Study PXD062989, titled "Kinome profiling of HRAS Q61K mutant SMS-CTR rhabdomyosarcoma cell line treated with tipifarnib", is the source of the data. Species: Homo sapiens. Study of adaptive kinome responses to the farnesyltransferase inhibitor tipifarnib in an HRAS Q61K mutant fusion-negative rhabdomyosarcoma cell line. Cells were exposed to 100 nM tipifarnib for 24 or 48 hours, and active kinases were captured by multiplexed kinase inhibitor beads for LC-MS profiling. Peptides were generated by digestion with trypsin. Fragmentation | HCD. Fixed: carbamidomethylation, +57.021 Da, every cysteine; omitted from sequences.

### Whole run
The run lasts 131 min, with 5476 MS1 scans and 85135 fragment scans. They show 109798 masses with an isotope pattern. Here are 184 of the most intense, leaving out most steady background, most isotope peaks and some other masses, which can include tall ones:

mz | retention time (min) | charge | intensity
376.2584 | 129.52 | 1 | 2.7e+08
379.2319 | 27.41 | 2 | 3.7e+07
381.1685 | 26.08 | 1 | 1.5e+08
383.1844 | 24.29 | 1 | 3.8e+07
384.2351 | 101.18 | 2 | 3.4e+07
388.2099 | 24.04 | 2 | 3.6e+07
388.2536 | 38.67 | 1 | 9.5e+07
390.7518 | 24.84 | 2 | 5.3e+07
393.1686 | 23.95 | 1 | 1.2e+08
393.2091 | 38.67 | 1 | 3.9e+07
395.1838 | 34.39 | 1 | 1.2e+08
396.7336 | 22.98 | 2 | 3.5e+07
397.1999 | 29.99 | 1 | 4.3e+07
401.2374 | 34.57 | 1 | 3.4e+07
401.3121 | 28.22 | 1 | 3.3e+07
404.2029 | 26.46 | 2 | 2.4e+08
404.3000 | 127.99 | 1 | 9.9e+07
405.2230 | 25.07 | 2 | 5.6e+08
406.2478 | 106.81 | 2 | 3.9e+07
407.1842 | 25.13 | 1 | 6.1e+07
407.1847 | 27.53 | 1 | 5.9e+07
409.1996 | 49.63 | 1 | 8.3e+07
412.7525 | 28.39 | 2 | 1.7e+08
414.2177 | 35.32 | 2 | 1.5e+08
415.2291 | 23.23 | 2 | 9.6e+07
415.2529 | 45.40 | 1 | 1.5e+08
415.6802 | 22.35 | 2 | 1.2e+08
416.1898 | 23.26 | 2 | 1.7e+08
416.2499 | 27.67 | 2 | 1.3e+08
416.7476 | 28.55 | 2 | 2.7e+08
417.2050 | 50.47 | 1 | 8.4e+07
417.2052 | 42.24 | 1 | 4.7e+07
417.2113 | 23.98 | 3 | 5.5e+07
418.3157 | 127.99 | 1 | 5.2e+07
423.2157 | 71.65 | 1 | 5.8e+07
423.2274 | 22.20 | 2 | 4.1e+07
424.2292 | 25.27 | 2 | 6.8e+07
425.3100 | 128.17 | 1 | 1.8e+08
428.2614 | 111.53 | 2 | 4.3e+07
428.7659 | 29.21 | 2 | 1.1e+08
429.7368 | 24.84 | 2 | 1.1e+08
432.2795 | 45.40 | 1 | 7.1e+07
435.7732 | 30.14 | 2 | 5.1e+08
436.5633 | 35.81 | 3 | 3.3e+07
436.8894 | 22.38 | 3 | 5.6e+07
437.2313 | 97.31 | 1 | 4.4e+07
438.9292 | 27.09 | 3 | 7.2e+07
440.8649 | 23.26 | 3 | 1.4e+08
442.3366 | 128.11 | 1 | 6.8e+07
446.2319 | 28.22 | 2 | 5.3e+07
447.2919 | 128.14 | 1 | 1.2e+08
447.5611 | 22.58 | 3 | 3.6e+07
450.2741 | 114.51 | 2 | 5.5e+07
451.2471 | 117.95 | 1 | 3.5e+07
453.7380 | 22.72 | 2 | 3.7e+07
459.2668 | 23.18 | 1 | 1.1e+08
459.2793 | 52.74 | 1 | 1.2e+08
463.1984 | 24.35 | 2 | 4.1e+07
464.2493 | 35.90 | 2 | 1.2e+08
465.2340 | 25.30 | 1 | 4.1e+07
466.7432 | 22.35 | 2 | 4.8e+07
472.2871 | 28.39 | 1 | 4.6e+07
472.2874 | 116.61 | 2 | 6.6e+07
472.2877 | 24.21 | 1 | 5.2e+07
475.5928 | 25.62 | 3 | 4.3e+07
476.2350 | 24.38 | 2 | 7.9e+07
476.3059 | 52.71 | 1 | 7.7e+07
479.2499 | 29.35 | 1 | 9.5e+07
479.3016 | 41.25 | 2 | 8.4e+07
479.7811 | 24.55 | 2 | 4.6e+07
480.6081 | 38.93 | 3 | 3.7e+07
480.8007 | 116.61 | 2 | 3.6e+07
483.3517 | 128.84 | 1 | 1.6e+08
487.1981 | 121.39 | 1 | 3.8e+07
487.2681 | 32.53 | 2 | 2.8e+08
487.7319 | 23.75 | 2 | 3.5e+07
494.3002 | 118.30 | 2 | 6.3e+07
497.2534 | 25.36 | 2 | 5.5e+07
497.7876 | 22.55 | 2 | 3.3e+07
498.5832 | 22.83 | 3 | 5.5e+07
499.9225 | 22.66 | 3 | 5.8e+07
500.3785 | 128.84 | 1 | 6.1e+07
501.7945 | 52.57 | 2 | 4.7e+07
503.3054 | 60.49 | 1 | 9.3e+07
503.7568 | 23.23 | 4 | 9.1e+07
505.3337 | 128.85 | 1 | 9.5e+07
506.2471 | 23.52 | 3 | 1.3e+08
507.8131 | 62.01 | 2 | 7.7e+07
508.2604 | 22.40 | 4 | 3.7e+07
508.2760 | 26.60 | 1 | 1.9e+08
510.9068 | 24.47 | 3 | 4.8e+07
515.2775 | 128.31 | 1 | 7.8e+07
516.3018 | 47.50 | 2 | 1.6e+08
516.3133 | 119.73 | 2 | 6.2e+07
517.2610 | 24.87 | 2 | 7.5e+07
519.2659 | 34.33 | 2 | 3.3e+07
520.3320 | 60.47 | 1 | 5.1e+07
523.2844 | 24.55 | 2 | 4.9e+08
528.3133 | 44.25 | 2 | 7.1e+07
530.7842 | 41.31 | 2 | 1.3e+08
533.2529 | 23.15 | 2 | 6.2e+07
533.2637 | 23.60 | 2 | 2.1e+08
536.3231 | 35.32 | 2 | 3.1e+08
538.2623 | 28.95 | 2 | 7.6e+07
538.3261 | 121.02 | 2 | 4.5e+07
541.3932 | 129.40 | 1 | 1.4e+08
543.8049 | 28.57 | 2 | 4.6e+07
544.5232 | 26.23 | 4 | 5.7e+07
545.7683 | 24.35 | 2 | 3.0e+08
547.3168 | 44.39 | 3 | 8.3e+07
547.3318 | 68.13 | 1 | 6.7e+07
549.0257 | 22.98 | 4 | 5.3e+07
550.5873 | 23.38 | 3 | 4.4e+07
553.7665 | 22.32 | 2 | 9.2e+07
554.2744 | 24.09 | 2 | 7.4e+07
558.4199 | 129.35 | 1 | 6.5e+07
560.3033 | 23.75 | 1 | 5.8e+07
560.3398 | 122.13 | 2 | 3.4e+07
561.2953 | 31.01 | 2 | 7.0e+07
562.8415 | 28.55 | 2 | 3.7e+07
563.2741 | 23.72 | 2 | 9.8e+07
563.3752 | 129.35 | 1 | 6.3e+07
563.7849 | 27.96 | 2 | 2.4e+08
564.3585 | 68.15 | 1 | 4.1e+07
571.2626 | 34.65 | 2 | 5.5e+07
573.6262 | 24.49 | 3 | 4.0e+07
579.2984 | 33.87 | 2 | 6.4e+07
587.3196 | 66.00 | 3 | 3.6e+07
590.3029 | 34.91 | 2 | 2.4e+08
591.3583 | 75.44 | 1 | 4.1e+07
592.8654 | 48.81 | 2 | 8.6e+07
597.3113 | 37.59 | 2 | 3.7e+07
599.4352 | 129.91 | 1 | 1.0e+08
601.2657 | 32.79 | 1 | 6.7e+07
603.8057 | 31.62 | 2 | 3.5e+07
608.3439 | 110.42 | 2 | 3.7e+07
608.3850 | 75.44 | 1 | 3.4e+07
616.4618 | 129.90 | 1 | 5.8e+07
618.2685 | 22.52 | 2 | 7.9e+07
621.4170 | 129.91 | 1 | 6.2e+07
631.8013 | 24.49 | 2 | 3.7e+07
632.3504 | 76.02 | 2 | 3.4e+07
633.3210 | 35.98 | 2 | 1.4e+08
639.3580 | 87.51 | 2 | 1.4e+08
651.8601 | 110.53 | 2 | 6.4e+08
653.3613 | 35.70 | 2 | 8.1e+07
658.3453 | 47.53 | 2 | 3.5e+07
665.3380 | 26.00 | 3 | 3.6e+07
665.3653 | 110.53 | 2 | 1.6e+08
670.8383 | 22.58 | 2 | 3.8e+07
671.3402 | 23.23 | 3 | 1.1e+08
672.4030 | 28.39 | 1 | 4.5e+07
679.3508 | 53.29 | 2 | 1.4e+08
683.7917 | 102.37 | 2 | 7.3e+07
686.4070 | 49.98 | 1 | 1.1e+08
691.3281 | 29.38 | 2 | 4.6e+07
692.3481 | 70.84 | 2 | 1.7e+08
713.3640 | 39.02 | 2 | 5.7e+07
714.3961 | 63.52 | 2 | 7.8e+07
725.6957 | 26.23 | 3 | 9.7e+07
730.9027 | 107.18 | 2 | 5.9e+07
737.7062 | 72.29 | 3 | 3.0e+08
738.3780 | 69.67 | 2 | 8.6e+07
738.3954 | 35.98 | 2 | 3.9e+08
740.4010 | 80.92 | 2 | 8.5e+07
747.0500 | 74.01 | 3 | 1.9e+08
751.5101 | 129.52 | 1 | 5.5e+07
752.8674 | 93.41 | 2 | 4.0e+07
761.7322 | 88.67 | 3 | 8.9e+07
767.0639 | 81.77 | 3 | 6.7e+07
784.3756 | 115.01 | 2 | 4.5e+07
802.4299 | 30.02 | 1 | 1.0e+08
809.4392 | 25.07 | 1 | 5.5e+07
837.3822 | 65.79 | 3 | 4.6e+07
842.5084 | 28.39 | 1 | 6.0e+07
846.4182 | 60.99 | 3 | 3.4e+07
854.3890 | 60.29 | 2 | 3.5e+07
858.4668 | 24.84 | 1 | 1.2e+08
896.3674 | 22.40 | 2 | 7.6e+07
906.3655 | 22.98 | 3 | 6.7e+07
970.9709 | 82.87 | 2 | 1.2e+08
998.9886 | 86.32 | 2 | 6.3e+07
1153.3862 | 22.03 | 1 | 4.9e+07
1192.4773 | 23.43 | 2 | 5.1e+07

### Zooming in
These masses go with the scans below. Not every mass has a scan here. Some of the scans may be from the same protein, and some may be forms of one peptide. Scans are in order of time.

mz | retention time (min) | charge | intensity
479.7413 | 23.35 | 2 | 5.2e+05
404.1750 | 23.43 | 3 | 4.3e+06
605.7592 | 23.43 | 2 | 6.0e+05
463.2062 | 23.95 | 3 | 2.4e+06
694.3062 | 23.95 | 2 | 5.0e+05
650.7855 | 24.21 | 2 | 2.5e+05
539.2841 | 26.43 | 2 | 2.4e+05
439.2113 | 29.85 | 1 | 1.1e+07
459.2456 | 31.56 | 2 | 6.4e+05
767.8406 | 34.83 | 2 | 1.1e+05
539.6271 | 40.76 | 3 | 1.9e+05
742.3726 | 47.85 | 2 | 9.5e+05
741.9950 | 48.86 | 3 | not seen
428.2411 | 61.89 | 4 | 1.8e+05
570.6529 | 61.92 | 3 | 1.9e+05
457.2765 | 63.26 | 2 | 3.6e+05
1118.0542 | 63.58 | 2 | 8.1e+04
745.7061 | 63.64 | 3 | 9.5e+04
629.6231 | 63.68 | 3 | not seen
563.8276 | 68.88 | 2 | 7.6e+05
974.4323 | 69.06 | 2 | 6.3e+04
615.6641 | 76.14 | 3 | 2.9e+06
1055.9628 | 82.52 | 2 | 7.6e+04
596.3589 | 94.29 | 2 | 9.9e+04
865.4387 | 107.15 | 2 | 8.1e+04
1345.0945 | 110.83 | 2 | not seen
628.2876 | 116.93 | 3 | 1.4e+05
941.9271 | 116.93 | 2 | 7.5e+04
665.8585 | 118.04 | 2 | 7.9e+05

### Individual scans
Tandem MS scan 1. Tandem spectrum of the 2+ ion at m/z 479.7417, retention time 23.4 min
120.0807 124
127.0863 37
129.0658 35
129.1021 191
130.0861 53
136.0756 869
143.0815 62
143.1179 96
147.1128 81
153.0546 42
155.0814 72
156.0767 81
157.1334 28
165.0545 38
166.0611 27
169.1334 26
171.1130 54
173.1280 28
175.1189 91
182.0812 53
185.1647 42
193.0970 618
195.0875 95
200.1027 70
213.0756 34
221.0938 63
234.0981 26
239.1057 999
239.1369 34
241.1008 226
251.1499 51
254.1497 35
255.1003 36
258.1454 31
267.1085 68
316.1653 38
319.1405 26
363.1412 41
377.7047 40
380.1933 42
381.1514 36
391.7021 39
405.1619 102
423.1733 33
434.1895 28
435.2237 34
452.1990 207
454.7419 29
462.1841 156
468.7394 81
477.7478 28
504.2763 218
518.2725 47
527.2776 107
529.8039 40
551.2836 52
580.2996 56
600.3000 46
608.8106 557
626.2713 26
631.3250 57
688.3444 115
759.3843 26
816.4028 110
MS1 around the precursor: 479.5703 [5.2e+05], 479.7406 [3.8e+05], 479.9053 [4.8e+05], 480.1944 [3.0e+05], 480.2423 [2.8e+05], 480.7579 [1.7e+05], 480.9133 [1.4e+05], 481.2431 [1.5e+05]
Assignment: AAGAGPEMVR (65%) or other (35%)
Protein: Mitogen-activated protein kinase 1 (MAPK1, P28482), if the peptide is right
Annotated peaks: y1 at 175.12; y5 at 631.33; y5^2 at 316.17; y6 at 688.34; y7 at 759.38; y7^2 at 380.19; y8 at 816.40; b2 at 143.08; b3 at 200.10

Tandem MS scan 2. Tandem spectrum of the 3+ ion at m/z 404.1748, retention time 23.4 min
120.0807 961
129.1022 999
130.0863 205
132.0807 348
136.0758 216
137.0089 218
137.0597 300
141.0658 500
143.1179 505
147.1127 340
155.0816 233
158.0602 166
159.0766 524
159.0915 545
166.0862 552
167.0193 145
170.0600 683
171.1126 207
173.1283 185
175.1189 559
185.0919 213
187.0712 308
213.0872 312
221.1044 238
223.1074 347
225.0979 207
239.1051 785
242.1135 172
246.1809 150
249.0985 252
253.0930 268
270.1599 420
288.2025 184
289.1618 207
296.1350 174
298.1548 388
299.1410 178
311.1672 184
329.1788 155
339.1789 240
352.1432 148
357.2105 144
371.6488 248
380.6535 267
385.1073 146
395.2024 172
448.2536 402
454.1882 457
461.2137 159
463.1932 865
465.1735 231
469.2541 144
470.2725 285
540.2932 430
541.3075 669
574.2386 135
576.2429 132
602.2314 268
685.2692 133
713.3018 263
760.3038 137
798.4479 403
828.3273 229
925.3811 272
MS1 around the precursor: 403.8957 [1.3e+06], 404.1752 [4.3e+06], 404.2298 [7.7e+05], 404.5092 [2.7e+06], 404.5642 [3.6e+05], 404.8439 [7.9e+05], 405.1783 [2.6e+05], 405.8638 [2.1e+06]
Assignment: VADPDHDHTGF (99%)
Protein: Mitogen-activated protein kinase 1 (MAPK1, P28482)
Annotated peaks: y1 at 166.09; y2 at 223.11; y4 at 461.21; y5 at 576.24; y6 at 713.30; y7 at 828.33; y8 at 925.38; y8^2 at 463.19; b2 at 171.11; y8-18^2 at 454.19; a2 at 143.12; int. HTG at 296.14; int. DPDH at 465.17; int. PDHDH at 602.23; imm F at 120.08

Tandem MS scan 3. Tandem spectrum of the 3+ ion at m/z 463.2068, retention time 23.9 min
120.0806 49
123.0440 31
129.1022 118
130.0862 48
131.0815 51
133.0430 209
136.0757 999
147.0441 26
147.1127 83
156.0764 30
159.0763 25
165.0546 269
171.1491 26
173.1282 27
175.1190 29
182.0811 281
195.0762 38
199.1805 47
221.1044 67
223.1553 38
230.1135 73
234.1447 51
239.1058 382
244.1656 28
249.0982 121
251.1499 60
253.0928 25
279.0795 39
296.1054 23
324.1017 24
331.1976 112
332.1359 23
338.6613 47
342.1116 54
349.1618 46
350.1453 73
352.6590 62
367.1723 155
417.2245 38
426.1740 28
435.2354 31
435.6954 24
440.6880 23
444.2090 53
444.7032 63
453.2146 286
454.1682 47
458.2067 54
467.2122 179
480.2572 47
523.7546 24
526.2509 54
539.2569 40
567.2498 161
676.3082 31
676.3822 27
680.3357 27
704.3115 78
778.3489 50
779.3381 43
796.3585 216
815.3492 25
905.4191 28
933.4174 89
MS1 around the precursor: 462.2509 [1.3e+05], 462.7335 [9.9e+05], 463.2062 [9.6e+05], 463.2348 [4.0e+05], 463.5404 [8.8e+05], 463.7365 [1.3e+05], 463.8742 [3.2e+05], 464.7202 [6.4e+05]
Assignment: TQHLSNDHICY (99%)
Protein: Mitogen-activated protein kinase 1 (MAPK1, P28482)
Annotated peaks: y1 at 182.08; y2 at 342.11; b2 at 230.11; b3 at 367.17; b4 at 480.26; b7 at 796.36; b8 at 933.42; b8^2 at 467.21; b9^2 at 523.75; y2-18 at 324.10; b3-18 at 349.16; b3-17 at 350.15; b7-18 at 778.35; b7-17 at 779.34; b8-18^2 at 458.21; a8 at 905.42; int. HL-28 at 223.16; int. HL at 251.15; int. DH at 253.09; int. SNDH at 454.17; imm C(cam) at 133.04; imm Y at 136.08

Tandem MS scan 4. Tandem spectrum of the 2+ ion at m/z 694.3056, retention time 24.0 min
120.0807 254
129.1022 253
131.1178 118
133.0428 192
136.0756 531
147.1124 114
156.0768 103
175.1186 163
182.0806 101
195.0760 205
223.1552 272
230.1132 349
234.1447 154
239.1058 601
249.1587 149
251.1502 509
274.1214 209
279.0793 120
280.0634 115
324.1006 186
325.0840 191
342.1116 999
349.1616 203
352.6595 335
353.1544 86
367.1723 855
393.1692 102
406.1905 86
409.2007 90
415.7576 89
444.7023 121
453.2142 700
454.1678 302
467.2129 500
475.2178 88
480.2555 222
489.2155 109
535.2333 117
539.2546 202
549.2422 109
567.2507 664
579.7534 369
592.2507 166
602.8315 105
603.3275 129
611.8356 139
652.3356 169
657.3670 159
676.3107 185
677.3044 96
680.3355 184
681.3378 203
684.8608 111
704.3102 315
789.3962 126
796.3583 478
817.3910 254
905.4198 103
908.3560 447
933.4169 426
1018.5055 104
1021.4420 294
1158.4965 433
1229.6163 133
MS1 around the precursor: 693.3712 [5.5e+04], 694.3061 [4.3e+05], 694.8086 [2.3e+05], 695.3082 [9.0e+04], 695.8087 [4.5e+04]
The same neutral mass as scan 3, at another charge and at about the same time. The peaks in common include scan 3's b2, b3, b4, b7, b8, b8^2, y1 and y2.
Assignment: TQHLSNDHICY (99%)
Protein: Mitogen-activated protein kinase 1 (MAPK1, P28482)
Annotated peaks: y1 at 182.08; y2 at 342.11; y4 at 592.25; y7 at 908.36; y8 at 1021.44; y9 at 1158.50; y9^2 at 579.75; b2 at 230.11; b3 at 367.17; b4 at 480.26; b6 at 681.34; b7 at 796.36; b8 at 933.42; b8^2 at 467.21; y2-18 at 324.10; b3-18 at 349.16; a8 at 905.42; int. HL-28 at 223.16; int. HL at 251.15; int. IC at 274.12; int. SNDH at 454.17; imm C(cam) at 133.04; imm Y at 136.08

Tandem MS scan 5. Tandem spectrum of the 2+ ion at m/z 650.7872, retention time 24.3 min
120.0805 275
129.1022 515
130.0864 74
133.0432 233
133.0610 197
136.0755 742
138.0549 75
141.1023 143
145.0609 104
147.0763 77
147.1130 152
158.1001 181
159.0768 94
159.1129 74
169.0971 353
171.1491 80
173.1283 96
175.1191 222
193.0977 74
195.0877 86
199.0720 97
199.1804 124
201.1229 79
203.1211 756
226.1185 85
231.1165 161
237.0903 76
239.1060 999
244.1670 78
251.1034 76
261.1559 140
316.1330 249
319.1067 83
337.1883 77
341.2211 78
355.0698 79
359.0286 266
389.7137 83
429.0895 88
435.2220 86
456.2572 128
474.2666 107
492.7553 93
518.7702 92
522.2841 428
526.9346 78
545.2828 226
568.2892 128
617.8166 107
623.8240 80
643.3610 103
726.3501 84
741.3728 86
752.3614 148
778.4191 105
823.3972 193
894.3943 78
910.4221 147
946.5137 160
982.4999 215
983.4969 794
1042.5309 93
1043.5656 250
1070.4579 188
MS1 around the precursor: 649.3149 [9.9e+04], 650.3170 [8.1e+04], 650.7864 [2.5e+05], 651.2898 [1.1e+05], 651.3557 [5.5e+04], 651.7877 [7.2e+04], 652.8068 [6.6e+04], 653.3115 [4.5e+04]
Assignment: MVCSAYDNVNK (98%)
Protein: Mitogen-activated protein kinase 1 (MAPK1, P28482)
Annotated peaks: y1 at 147.11; y2 at 261.16; y4 at 474.27; y6 at 752.36; y7 at 823.40; y8 at 910.42; y9 at 1070.46; b2 at 231.12; y1-18 at 129.10; y1-17 at 130.09; y4-18 at 456.26; a2 at 203.12; int. CSA at 319.11; imm C(cam) at 133.04; imm Y at 136.08

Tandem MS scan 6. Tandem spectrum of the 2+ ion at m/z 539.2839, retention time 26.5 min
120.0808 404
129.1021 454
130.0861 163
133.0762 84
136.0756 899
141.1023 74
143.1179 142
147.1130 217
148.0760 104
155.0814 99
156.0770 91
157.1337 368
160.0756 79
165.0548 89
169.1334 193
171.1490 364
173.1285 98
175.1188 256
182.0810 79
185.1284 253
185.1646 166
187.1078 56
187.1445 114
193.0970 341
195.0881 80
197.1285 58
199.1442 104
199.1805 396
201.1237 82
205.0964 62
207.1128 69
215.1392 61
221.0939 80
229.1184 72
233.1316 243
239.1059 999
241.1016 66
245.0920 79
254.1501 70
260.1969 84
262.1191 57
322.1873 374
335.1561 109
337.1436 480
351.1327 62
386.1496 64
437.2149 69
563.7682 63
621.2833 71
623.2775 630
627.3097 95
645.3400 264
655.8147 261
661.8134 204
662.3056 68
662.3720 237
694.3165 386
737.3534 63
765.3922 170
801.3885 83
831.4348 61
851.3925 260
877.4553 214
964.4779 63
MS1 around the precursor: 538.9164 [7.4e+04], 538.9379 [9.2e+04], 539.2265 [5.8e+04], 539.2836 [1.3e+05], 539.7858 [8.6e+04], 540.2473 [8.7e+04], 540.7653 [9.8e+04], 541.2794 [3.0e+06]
Assignment: LLNTTCDLK (45%) or LINTTCDLK (45%) or other (10%)
The I/L forms fit the peaks equally well.
Protein: Mitogen-activated protein kinase 1 (MAPK1, P28482) (or a close relative)
Annotated peaks (top candidate): y1 at 147.11; y2 at 260.20; y6 at 737.35; y7 at 851.39; y8 at 964.48; y1-18 at 129.10; y1-17 at 130.09; a2 at 199.18

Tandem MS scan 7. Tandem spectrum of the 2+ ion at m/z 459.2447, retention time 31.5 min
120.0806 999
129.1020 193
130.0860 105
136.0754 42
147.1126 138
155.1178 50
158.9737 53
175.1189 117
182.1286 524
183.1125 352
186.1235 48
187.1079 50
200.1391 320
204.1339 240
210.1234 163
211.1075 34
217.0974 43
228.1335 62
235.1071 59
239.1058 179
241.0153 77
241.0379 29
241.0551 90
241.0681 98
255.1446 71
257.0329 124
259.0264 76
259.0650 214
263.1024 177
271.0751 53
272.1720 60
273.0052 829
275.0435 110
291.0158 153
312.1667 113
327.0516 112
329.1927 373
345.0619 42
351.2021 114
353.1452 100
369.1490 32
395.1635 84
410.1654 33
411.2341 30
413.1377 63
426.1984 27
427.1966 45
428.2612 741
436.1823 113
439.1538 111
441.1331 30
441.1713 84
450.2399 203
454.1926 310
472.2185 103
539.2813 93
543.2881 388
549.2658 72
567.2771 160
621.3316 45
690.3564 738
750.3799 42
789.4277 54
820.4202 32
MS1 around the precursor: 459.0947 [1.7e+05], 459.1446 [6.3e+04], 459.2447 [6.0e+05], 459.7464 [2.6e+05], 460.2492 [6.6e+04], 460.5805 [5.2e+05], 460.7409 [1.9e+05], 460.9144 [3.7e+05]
Assignment: QVFDVGPR (99%)
Protein: Mitogen-activated protein kinase 1 (MAPK1, P28482)
Annotated peaks: y1 at 175.12; y2 at 272.17; y3 at 329.19; y4 at 428.26; y5 at 543.29; y6 at 690.36; y7 at 789.43; b2 at 228.13; y2-17 at 255.14; y3-17 at 312.17; y4-17 at 411.23; b2-18 at 210.12; b2-17 at 211.11; b4-18 at 472.22; a2 at 200.14; precursor-18^2 at 450.24; int. FD-28 at 235.11; int. FD at 263.10; imm F at 120.08

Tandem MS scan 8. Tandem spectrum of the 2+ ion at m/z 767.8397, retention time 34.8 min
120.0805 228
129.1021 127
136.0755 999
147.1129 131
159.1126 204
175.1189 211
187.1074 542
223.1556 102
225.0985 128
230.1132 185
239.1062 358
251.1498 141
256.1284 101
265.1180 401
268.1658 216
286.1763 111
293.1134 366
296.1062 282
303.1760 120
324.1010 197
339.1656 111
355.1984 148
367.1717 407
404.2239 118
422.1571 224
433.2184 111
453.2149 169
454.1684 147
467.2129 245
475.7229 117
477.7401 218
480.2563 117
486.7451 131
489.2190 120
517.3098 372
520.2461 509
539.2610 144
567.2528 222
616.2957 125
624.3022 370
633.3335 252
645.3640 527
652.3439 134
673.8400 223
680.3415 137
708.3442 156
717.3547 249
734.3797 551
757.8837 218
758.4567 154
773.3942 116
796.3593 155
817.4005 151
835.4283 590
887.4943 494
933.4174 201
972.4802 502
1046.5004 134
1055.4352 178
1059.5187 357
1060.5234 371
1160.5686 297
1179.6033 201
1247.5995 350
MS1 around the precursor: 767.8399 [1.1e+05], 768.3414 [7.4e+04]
Relative to scan 3, this peptide measures about 147.07 Da heavier. The peaks in common include that scan's b2, b3, b4, b7, b8 and b8^2.
Assignment: TQHLSNDHICYF (75%) or other (25%)
Protein: Mitogen-activated protein kinase 1 (MAPK1, P28482), if the peptide is right
Annotated peaks: b2 at 230.11; b3 at 367.17; b4 at 480.26; b7 at 796.36; b8 at 933.42; b8^2 at 467.21; b9 at 1046.50; imm F at 120.08; imm Y at 136.08

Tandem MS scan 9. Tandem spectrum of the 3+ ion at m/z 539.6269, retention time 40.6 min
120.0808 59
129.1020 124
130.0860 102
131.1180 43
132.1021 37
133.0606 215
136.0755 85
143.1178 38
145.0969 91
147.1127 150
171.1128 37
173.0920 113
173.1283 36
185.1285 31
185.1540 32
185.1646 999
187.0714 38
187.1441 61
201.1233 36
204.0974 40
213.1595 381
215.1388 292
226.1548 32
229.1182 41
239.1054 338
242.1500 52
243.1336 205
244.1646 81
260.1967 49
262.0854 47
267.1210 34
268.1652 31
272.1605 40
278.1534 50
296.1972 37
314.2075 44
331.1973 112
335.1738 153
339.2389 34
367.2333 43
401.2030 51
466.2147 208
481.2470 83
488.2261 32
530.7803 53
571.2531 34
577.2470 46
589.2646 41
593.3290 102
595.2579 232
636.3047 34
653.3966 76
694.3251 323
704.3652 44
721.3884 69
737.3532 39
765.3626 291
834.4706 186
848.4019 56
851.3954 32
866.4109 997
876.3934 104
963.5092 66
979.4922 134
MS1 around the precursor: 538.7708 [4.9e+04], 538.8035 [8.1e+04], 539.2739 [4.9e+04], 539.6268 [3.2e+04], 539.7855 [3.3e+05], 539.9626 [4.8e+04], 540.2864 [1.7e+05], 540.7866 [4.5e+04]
Assignment: KPSNLLLNTTCDLK (45%) or KPSNLLINTTCDLK (45%)
The I/L forms fit the peaks equally well.
Protein: Mitogen-activated protein kinase 1 (MAPK1, P28482) (or a close relative)
Annotated peaks (top candidate): y1 at 147.11; y2 at 260.20; y5 at 636.30; y6 at 737.35; y7 at 851.40; b2 at 226.15; b6 at 653.40; y1-18 at 129.10; y1-17 at 130.09

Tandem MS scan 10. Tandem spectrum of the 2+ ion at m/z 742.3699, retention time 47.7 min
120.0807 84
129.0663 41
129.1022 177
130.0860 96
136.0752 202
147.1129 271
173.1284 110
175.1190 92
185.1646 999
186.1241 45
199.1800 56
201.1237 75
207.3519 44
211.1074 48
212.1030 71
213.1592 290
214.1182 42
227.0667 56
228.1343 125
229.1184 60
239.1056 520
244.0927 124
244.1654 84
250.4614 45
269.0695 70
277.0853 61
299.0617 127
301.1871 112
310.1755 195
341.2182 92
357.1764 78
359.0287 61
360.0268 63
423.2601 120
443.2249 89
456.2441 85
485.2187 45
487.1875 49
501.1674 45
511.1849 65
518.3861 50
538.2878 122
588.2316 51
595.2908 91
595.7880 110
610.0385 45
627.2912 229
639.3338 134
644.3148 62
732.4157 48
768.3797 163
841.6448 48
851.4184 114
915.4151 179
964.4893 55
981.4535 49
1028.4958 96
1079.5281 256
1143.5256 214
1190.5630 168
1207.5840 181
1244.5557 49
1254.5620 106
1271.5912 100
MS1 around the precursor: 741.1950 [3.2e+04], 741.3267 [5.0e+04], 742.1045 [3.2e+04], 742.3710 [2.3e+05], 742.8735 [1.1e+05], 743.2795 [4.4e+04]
Assignment: IVQDLM[+15.9949]ETDLYK (99%)
Protein: Mitogen-activated protein kinase 1 (MAPK1, P28482) (or a close relative)
Annotated peaks: y1 at 147.11; y2 at 310.18; y3 at 423.26; y4 at 538.29; y5 at 639.33; y6 at 768.38; y7 at 915.42; y8 at 1028.50; y9 at 1143.53; y10 at 1271.59; b2 at 213.16; b3 at 341.22; b4 at 456.24; y1-18 at 129.10; y1-17 at 130.09; y7-64 at 851.42; y9-64 at 1079.53; y10-64 at 1207.58; y10-17 at 1254.56; y10-18^2 at 627.29; a2 at 185.16; int. DL-28 at 201.12; int. VQ at 228.13; int. DL at 229.12; int. QD at 244.09; int. M[+15.9949]E at 277.09; int. QDL at 357.18; imm Y at 136.08

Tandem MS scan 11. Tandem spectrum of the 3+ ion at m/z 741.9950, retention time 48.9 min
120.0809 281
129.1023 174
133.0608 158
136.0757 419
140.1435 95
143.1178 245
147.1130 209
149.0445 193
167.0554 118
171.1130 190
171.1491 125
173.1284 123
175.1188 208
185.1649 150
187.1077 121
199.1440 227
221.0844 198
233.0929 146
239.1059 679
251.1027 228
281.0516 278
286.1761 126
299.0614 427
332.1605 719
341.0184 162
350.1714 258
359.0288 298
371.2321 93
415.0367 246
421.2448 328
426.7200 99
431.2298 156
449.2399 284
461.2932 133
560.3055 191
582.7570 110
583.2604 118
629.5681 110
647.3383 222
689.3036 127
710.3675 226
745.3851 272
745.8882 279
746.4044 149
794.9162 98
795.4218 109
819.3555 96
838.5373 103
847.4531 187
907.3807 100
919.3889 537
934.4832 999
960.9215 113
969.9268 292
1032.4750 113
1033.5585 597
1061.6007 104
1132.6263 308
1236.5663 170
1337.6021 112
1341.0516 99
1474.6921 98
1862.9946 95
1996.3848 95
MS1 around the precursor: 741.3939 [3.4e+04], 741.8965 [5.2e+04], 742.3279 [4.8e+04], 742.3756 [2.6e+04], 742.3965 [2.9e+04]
Relative to scan 2, this peptide measures about 1013.46 Da heavier. Recurring here: that scan's b2. Shifted by that mass, divided by the ion's charge: scan 2's y2 to 1236.57 (y10 here), y4 to 1474.69 (y12 here), y8^2 to 969.93 (y16^2 here).
Assignment: VADPDHDHTGFLTEY[+79.9663]VATR (99%)
Protein: Mitogen-activated protein kinase 1 (MAPK1, P28482)
Annotated peaks: y1 at 175.12; y5 at 689.30; y7 at 919.39; y8 at 1032.48; y10 at 1236.57; y11 at 1337.60; y12 at 1474.69; y16^2 at 969.93; b2 at 171.11; y16-18^2 at 960.92; a2 at 143.12; imm F at 120.08; imm Y at 136.08

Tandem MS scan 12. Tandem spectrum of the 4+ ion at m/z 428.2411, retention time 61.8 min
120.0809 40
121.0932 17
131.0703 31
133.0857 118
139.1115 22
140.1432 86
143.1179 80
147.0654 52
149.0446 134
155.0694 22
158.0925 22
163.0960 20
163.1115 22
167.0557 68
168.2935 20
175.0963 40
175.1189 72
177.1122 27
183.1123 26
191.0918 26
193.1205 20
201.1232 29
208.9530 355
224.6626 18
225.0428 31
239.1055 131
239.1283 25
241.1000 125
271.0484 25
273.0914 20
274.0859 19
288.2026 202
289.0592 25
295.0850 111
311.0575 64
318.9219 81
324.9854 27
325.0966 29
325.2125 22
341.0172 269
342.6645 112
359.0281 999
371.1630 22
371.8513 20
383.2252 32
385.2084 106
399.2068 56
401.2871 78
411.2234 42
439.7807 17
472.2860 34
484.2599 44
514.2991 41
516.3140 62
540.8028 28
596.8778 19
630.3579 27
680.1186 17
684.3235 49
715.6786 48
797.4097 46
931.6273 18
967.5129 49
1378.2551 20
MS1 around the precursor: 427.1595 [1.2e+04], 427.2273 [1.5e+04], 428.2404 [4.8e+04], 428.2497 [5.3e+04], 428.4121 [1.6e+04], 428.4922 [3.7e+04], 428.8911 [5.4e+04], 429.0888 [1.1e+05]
Assignment: FRHENIIGINDIIR (99%)
Protein: Mitogen-activated protein kinase 1 (MAPK1, P28482)
Annotated peaks: y1 at 175.12; y2 at 288.20; y3 at 401.29; y4 at 516.31; y5 at 630.36; b5 at 684.32; b5^2 at 342.66; b6 at 797.41; b6^2 at 399.21; b8 at 967.51; b8^2 at 484.26; b9^2 at 540.80; y1-17 at 158.09; imm F at 120.08

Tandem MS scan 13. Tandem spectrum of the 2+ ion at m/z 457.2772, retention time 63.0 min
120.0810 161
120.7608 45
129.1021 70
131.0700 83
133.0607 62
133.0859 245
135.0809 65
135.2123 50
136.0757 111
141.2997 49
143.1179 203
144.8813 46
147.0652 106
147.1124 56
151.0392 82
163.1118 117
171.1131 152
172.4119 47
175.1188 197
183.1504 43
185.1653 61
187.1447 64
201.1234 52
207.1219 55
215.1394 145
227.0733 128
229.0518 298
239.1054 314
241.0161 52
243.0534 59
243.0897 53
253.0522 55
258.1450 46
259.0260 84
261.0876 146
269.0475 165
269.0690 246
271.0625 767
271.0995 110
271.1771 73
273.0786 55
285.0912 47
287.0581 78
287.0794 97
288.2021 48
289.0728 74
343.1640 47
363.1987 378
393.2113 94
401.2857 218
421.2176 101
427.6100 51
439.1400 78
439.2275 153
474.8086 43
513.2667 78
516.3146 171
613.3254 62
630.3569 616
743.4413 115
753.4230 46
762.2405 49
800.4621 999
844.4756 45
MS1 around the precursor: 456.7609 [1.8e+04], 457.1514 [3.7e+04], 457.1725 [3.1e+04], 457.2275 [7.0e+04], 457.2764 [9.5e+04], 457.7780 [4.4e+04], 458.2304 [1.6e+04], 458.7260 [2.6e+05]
Relative to scan 12, this peptide measures about 796.40 Da lighter. Recurring here: that scan's y1, y2, y3, y4 and y5. Shifted by that mass: that scan's b8 to 171.11 (b2 here).
Assignment: IGINDIIR (99%)
Protein: Mitogen-activated protein kinase 1 (MAPK1, P28482)
Annotated peaks: y1 at 175.12; y2 at 288.20; y3 at 401.29; y4 at 516.31; y5 at 630.36; y6 at 743.44; y7 at 800.46; b2 at 171.11; b5 at 513.27; y2-17 at 271.18; y5-17 at 613.33; a2 at 143.12; int. IND at 343.16

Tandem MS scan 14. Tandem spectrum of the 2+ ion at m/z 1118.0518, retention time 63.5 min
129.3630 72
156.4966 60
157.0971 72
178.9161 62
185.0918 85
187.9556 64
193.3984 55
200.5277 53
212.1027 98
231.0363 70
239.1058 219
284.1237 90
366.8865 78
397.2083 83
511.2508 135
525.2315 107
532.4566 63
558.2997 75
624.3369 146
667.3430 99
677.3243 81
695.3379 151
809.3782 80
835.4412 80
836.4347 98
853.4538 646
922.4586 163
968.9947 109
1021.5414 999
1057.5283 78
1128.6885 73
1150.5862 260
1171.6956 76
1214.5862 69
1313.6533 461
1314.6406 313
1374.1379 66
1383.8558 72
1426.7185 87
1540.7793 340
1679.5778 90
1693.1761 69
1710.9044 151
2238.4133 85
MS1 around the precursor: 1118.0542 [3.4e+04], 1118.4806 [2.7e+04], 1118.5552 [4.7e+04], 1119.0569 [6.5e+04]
Assignment: SPNPEGINIYEPAPPTGPTQR (99%)
Protein: F-box only protein 50 (NCCRP1, Q6ZVX7)
Annotated peaks: y5 at 558.30; y8 at 853.45; y10 at 1021.54; y11 at 1150.59; y12 at 1313.65; y13 at 1426.72; y14 at 1540.78; y16 at 1710.90; y18^2 at 968.99; b2 at 185.09; b5 at 525.23; b7 at 695.34; b8 at 809.38; b9 at 922.46; b11 at 1214.59; y8-18 at 835.44; y8-17 at 836.43; b7-18 at 677.32; a2 at 157.10; a7 at 667.34; int. PN at 212.10; int. PEG at 284.12; int. PEGI at 397.21; int. PEGIN at 511.25; int. PEGINI at 624.34

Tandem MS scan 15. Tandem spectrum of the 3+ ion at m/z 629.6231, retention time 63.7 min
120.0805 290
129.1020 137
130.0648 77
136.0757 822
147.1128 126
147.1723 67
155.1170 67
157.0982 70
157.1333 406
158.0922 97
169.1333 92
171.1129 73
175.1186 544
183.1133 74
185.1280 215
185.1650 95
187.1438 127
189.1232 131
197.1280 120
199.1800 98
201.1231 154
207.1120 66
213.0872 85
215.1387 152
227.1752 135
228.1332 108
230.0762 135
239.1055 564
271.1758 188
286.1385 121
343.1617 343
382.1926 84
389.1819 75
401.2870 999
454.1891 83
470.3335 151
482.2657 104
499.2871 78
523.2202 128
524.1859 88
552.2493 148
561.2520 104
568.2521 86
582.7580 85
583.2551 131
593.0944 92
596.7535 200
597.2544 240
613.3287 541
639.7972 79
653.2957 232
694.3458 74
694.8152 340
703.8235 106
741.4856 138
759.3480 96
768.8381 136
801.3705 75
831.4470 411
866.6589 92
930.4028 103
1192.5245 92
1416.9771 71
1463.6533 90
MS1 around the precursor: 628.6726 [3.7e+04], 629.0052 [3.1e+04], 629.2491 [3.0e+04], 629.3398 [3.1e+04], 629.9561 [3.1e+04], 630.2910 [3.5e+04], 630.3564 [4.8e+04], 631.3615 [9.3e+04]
Assignment: VADPDHDHTGFLTEYVA (90%)
Protein: Mitogen-activated protein kinase 1 (MAPK1, P28482)
Annotated peaks: y2 at 189.12; y14^2 at 801.37; b2 at 171.11; b3 at 286.14; b10^2 at 523.22; b11^2 at 596.75; b12^2 at 653.30; b13^2 at 703.82; b13-18^2 at 694.82; imm F at 120.08; imm Y at 136.08; b11^2+i at 597.25

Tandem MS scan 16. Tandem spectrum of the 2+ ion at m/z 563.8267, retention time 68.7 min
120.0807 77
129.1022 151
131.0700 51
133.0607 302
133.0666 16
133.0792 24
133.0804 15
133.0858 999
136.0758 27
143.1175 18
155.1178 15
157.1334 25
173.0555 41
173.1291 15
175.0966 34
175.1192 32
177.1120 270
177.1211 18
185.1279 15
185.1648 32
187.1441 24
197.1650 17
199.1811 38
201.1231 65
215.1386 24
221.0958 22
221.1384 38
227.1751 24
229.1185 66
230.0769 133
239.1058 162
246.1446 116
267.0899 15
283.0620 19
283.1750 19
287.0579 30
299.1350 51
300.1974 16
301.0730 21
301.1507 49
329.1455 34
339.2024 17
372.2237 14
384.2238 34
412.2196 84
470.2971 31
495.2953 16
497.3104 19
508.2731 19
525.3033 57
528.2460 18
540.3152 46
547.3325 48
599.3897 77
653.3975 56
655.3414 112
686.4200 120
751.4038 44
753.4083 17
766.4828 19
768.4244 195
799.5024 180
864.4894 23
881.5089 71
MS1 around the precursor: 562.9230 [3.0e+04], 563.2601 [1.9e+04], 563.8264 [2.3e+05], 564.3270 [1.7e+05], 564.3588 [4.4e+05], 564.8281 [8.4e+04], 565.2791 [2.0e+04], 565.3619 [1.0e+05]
Assignment: DLKPSNLLLN (50%) or DLKPSNLLIN (50%)
The I/L forms fit the peaks equally well.
Protein: Mitogen-activated protein kinase 1 (MAPK1, P28482) (or a close relative)
Annotated peaks (top candidate): y1 at 133.06; y2 at 246.14; b2 at 229.12; b6 at 655.34; b7 at 768.42; b8 at 881.51; y7-17 at 753.41; y9-18^2 at 497.31; b3-18 at 339.20; b7-17 at 751.40; b8-17 at 864.49; a2 at 201.12; int. PSN at 299.14; int. PSNL at 412.22; int. PSNLL at 525.30

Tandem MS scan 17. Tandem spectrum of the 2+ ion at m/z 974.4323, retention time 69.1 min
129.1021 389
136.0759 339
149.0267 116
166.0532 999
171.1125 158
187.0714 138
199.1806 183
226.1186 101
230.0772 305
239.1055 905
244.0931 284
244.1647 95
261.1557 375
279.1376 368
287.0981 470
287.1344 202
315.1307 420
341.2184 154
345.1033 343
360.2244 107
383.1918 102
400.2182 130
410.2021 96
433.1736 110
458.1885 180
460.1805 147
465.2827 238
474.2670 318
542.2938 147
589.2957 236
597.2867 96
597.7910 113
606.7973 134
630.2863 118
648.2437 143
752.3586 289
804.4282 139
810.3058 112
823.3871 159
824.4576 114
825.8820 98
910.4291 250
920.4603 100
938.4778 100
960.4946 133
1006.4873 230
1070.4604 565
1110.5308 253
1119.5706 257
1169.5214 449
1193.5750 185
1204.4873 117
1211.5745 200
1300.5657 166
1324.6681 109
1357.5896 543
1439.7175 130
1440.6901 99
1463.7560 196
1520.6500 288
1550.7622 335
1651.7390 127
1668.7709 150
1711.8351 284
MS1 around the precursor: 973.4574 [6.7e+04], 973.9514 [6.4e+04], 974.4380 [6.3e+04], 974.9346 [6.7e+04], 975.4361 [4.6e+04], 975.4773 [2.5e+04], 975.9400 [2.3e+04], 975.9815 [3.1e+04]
Against scan 5, the neutral mass is about 647.29 Da heavier. Shared peaks include that scan's y2, y4, y6, y7, y8 and y9.
Assignment: IGEGAYGMVCSAYDNVNK (99%)
Protein: Mitogen-activated protein kinase 1 (MAPK1, P28482)
Annotated peaks: y2 at 261.16; y3 at 360.22; y4 at 474.27; y5 at 589.30; y6 at 752.36; y7 at 823.39; y8 at 910.43; y9 at 1070.46; y10 at 1169.52; y11 at 1300.57; y12 at 1357.59; y13 at 1520.65; b2 at 171.11; y1-18 at 129.10; b5-18 at 410.20; b7-18 at 630.29; int. GEG at 244.09; int. GEGA at 315.13; imm Y at 136.08

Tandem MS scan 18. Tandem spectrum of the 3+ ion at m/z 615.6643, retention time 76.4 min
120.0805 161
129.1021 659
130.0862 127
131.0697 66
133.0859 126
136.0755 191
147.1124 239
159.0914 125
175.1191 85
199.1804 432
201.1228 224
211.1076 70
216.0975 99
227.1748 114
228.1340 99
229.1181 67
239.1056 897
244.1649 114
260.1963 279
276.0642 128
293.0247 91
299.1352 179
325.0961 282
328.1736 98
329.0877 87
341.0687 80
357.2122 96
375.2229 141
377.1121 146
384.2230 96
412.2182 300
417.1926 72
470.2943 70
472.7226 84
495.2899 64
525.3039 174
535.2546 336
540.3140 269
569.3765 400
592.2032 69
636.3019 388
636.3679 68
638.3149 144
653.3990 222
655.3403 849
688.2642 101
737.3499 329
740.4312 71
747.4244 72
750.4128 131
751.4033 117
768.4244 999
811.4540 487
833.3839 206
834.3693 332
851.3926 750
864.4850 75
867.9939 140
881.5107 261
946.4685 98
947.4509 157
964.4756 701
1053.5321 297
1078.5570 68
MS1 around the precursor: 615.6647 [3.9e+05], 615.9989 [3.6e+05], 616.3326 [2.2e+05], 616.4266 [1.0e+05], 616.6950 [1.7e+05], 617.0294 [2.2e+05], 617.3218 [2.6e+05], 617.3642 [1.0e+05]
Assignment: DLKPSNLLLNTTCDLK (50%) or DLKPSNLLINTTCDLK (50%)
The I/L forms fit the peaks equally well.
Protein: Mitogen-activated protein kinase 1 (MAPK1, P28482) (or a close relative)
Annotated peaks (top candidate): y1 at 147.11; y2 at 260.20; y3 at 375.22; y4 at 535.25; y5 at 636.30; y6 at 737.35; y7 at 851.39; y8 at 964.48; b2 at 229.12; b3 at 357.21; b6 at 655.34; b6^2 at 328.17; b7 at 768.42; b8 at 881.51; y1-18 at 129.10; y1-17 at 130.09; y7-18 at 833.38; y7-17 at 834.37; y7-18^2 at 417.19; y8-18 at 946.47; y8-17 at 947.45; b2-18 at 211.11; b6-17 at 638.31; b7-18 at 750.41; b7-17 at 751.40; b8-17 at 864.49; a2 at 201.12; a7 at 740.43; int. LL-28 at 199.18; int. NT at 216.10; int. LL at 227.17; int. NL at 228.13; int. CD at 276.06; int. PSN at 299.14; int. TCD at 377.11; int. PSNL at 412.22; int. PSNLL at 525.30

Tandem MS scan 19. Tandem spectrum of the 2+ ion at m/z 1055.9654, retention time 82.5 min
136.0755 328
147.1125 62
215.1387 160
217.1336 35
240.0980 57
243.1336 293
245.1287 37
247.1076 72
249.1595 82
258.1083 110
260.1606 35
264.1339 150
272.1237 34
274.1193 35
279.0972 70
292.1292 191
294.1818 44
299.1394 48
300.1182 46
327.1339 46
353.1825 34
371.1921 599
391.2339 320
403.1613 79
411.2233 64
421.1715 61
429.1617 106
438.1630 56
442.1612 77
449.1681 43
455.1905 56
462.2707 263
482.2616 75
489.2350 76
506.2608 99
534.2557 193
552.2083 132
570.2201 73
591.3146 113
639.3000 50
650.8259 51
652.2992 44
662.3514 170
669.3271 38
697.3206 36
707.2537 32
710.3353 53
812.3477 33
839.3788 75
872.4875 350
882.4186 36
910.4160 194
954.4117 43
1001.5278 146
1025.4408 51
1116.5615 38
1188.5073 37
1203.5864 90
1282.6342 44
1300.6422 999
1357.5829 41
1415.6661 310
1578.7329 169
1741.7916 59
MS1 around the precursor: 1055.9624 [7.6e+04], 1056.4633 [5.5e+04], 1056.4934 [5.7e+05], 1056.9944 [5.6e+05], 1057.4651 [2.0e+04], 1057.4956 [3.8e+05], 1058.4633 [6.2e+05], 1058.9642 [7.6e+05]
Assignment: YIGEGAYGMVCSAYDNVNK (45%) or other (55%)
Protein: Mitogen-activated protein kinase 1 (MAPK1, P28482), if the peptide is right
Annotated peaks: y1 at 147.11; y8 at 910.42; y12 at 1357.58; a2 at 249.16; imm Y at 136.08

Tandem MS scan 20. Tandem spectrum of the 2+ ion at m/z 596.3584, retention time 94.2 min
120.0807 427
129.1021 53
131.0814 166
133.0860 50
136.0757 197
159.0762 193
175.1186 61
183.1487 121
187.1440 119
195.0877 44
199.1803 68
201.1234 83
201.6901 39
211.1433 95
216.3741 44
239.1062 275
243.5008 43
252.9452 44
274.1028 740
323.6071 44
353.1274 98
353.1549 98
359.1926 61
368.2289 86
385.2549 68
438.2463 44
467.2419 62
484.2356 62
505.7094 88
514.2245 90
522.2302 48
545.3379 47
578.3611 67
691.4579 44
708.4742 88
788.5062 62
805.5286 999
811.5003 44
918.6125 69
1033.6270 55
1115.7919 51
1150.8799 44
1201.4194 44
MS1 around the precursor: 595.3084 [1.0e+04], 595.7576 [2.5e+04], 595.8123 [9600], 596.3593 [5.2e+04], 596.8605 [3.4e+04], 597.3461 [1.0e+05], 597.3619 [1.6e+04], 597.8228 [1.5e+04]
Assignment: SADLPLPLPIR (99%)
Protein: Desmocollin-3 (DSC3, Q14574), a common contaminant
Annotated peaks: y1 at 175.12; y3 at 385.25; y6 at 708.47; y7 at 805.53; y8 at 918.61; b2 at 159.08; b3 at 274.10; b5 at 484.24; y3-17 at 368.23; y5-17 at 578.36; y7-17 at 788.51; a2 at 131.08; int. LP-28 at 183.15; int. LP at 211.14

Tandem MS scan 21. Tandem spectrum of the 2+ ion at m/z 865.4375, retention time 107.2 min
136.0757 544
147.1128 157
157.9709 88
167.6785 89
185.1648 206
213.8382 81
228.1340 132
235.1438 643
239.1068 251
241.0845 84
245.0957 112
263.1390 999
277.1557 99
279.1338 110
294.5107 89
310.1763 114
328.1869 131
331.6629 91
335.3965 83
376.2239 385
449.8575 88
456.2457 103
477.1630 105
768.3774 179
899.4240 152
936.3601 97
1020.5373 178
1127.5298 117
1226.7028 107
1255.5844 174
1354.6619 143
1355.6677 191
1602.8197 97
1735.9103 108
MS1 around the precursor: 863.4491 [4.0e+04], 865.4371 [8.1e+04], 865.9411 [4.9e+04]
Compared with scan 10, the neutral mass is about 246.14 Da heavier. Recurring here: scan 10's y1, y2 and y6.
Assignment: VYIVQDLMETDLYK (99%)
Protein: Mitogen-activated protein kinase 1 (MAPK1, P28482) (or a close relative)
Annotated peaks: y1 at 147.11; y2 at 310.18; y6 at 768.38; y7 at 899.42; y9 at 1127.53; y10 at 1255.58; y11 at 1354.66; b2 at 263.14; b3 at 376.22; a2 at 235.14; int. VQ at 228.13; int. YI at 277.16; int. IVQD at 456.25; int. METD at 477.16; imm Y at 136.08; y11+i at 1355.67

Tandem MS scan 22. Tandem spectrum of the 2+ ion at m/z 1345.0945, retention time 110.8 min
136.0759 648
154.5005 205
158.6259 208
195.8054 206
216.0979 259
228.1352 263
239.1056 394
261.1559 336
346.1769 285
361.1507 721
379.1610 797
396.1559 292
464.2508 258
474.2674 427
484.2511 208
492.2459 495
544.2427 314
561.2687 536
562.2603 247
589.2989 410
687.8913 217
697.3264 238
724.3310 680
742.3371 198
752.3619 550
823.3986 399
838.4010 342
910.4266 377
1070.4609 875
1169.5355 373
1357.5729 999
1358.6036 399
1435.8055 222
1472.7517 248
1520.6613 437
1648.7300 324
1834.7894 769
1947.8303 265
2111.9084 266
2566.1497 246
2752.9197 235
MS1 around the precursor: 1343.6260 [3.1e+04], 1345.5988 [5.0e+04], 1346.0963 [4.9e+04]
Compared with scan 17, the neutral mass is about 741.32 Da heavier. Recurring here: that scan's y2, y4, y5, y6, y7, y8, y9 and y12.
Assignment: YTNLSYIGEGAYGMVCSAYDNVNK (99%)
Protein: Mitogen-activated protein kinase 1 (MAPK1, P28482)
Annotated peaks: y2 at 261.16; y4 at 474.27; y5 at 589.30; y6 at 752.36; y7 at 823.40; y8 at 910.43; y9 at 1070.46; y12 at 1357.57; y15 at 1648.73; y17 at 1834.79; y18 at 1947.83; b3 at 379.16; b4 at 492.25; b6 at 742.34; b11 at 1169.54; b14 at 1520.66; b3-18 at 361.15; b5-18 at 561.27; b5-17 at 562.26; b6-18 at 724.33; b7-17 at 838.40; a4 at 464.25; int. TN at 216.10; int. NL at 228.14; imm Y at 136.08

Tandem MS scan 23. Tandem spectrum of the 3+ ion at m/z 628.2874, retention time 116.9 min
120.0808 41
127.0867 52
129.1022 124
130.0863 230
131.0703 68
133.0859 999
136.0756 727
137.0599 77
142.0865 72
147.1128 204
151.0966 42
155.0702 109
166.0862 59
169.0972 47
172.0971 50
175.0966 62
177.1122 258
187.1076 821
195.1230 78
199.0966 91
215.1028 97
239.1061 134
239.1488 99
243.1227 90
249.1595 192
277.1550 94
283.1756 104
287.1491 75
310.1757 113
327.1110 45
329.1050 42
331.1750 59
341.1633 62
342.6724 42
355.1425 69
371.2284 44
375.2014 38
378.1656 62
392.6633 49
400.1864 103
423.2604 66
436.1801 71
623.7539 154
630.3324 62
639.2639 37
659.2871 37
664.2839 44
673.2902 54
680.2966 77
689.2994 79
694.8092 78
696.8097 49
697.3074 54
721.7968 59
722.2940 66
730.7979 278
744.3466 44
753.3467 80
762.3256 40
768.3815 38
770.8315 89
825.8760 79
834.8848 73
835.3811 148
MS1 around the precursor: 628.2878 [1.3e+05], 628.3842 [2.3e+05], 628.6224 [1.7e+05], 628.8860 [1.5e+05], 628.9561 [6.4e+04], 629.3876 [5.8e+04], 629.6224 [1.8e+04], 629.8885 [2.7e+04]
Relative to scan 21, this peptide measures about 152.98 Da heavier. The peaks in common include scan 21's y1, y2 and y6.
Assignment: DVYIVQDLMETDLYK with a calcium ion in place of two protons (+37.947 Da); the site is not settled (90%)
Protein: Mitogen-activated protein kinase 1 (MAPK1, P28482) (or a close relative)
Annotated peaks: y1 at 147.11; y2 at 310.18; y3 at 423.26; y6 at 768.38; y11^2 at 696.81; y12^2 at 753.35; y13^2 at 834.88; b2 at 215.10; b3 at 378.17; y1-18 at 129.10; y1-17 at 130.09; y12-18^2 at 744.35; y13-18^2 at 825.88; a2 at 187.11; imm Y at 136.08; y11^2+i at 697.31

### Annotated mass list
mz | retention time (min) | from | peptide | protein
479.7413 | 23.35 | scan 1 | AAGAGPEMVR (uncertain) | MAPK1, if the peptide is right
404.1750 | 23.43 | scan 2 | VADPDHDHTGF | MAPK1
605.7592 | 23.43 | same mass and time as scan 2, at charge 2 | VADPDHDHTGF | MAPK1
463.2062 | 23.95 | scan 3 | TQHLSNDHICY | MAPK1
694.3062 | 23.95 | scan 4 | TQHLSNDHICY | MAPK1
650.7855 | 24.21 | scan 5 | MVCSAYDNVNK | MAPK1
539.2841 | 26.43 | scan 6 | LLNTTCDLK (I or L uncertain) | MAPK1 (or a close relative)
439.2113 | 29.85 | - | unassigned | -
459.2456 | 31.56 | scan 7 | QVFDVGPR | MAPK1
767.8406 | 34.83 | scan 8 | TQHLSNDHICYF (uncertain) | MAPK1, if the peptide is right
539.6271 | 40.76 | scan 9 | KPSNLLLNTTCDLK (I or L uncertain) | MAPK1 (or a close relative)
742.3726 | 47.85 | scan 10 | IVQDLM[+15.9949]ETDLYK | MAPK1 (or a close relative)
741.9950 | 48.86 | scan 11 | VADPDHDHTGFLTEY[+79.9663]VATR | MAPK1
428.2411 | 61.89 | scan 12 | FRHENIIGINDIIR | MAPK1
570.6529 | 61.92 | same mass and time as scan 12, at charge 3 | FRHENIIGINDIIR | MAPK1
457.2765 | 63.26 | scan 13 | IGINDIIR | MAPK1
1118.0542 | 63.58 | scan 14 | SPNPEGINIYEPAPPTGPTQR | NCCRP1
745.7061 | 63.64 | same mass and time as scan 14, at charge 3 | SPNPEGINIYEPAPPTGPTQR | NCCRP1
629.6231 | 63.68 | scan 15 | VADPDHDHTGFLTEYVA | MAPK1
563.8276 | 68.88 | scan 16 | DLKPSNLLLN (I or L uncertain) | MAPK1 (or a close relative)
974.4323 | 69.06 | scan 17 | IGEGAYGMVCSAYDNVNK | MAPK1
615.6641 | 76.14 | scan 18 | DLKPSNLLLNTTCDLK (I or L uncertain) | MAPK1 (or a close relative)
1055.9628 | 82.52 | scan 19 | YIGEGAYGMVCSAYDNVNK (only a guess) | MAPK1, if the peptide is right
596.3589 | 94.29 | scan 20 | SADLPLPLPIR | DSC3, a contaminant
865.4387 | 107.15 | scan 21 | VYIVQDLMETDLYK | MAPK1 (or a close relative)
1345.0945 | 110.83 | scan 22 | YTNLSYIGEGAYGMVCSAYDNVNK | MAPK1
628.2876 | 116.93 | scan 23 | DVYIVQDLMETDLYK with a calcium ion in place of two protons (+37.947 Da); the site is not settled | MAPK1 (or a close relative)
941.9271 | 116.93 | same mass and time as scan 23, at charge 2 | DVYIVQDLMETDLYK with a calcium ion in place of two protons (+37.947 Da); the site is not settled | MAPK1 (or a close relative)
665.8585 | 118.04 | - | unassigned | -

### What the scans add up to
- Scans 2, 3, 4, 5, 6, 7, 9, 10, 11, 12, 13, 15, 16, 17, 18, 21, 22 and 23: 17 peptides of Mitogen-activated protein kinase 1 (MAPK1, P28482). These scans cover residues 17-48, 78-91, 100-114, 118-128, 149-164 and 173-191 of its 360 residues. 7 of the peptides could also come from a close relative. Scans 1, 8 and 19 may belong here too.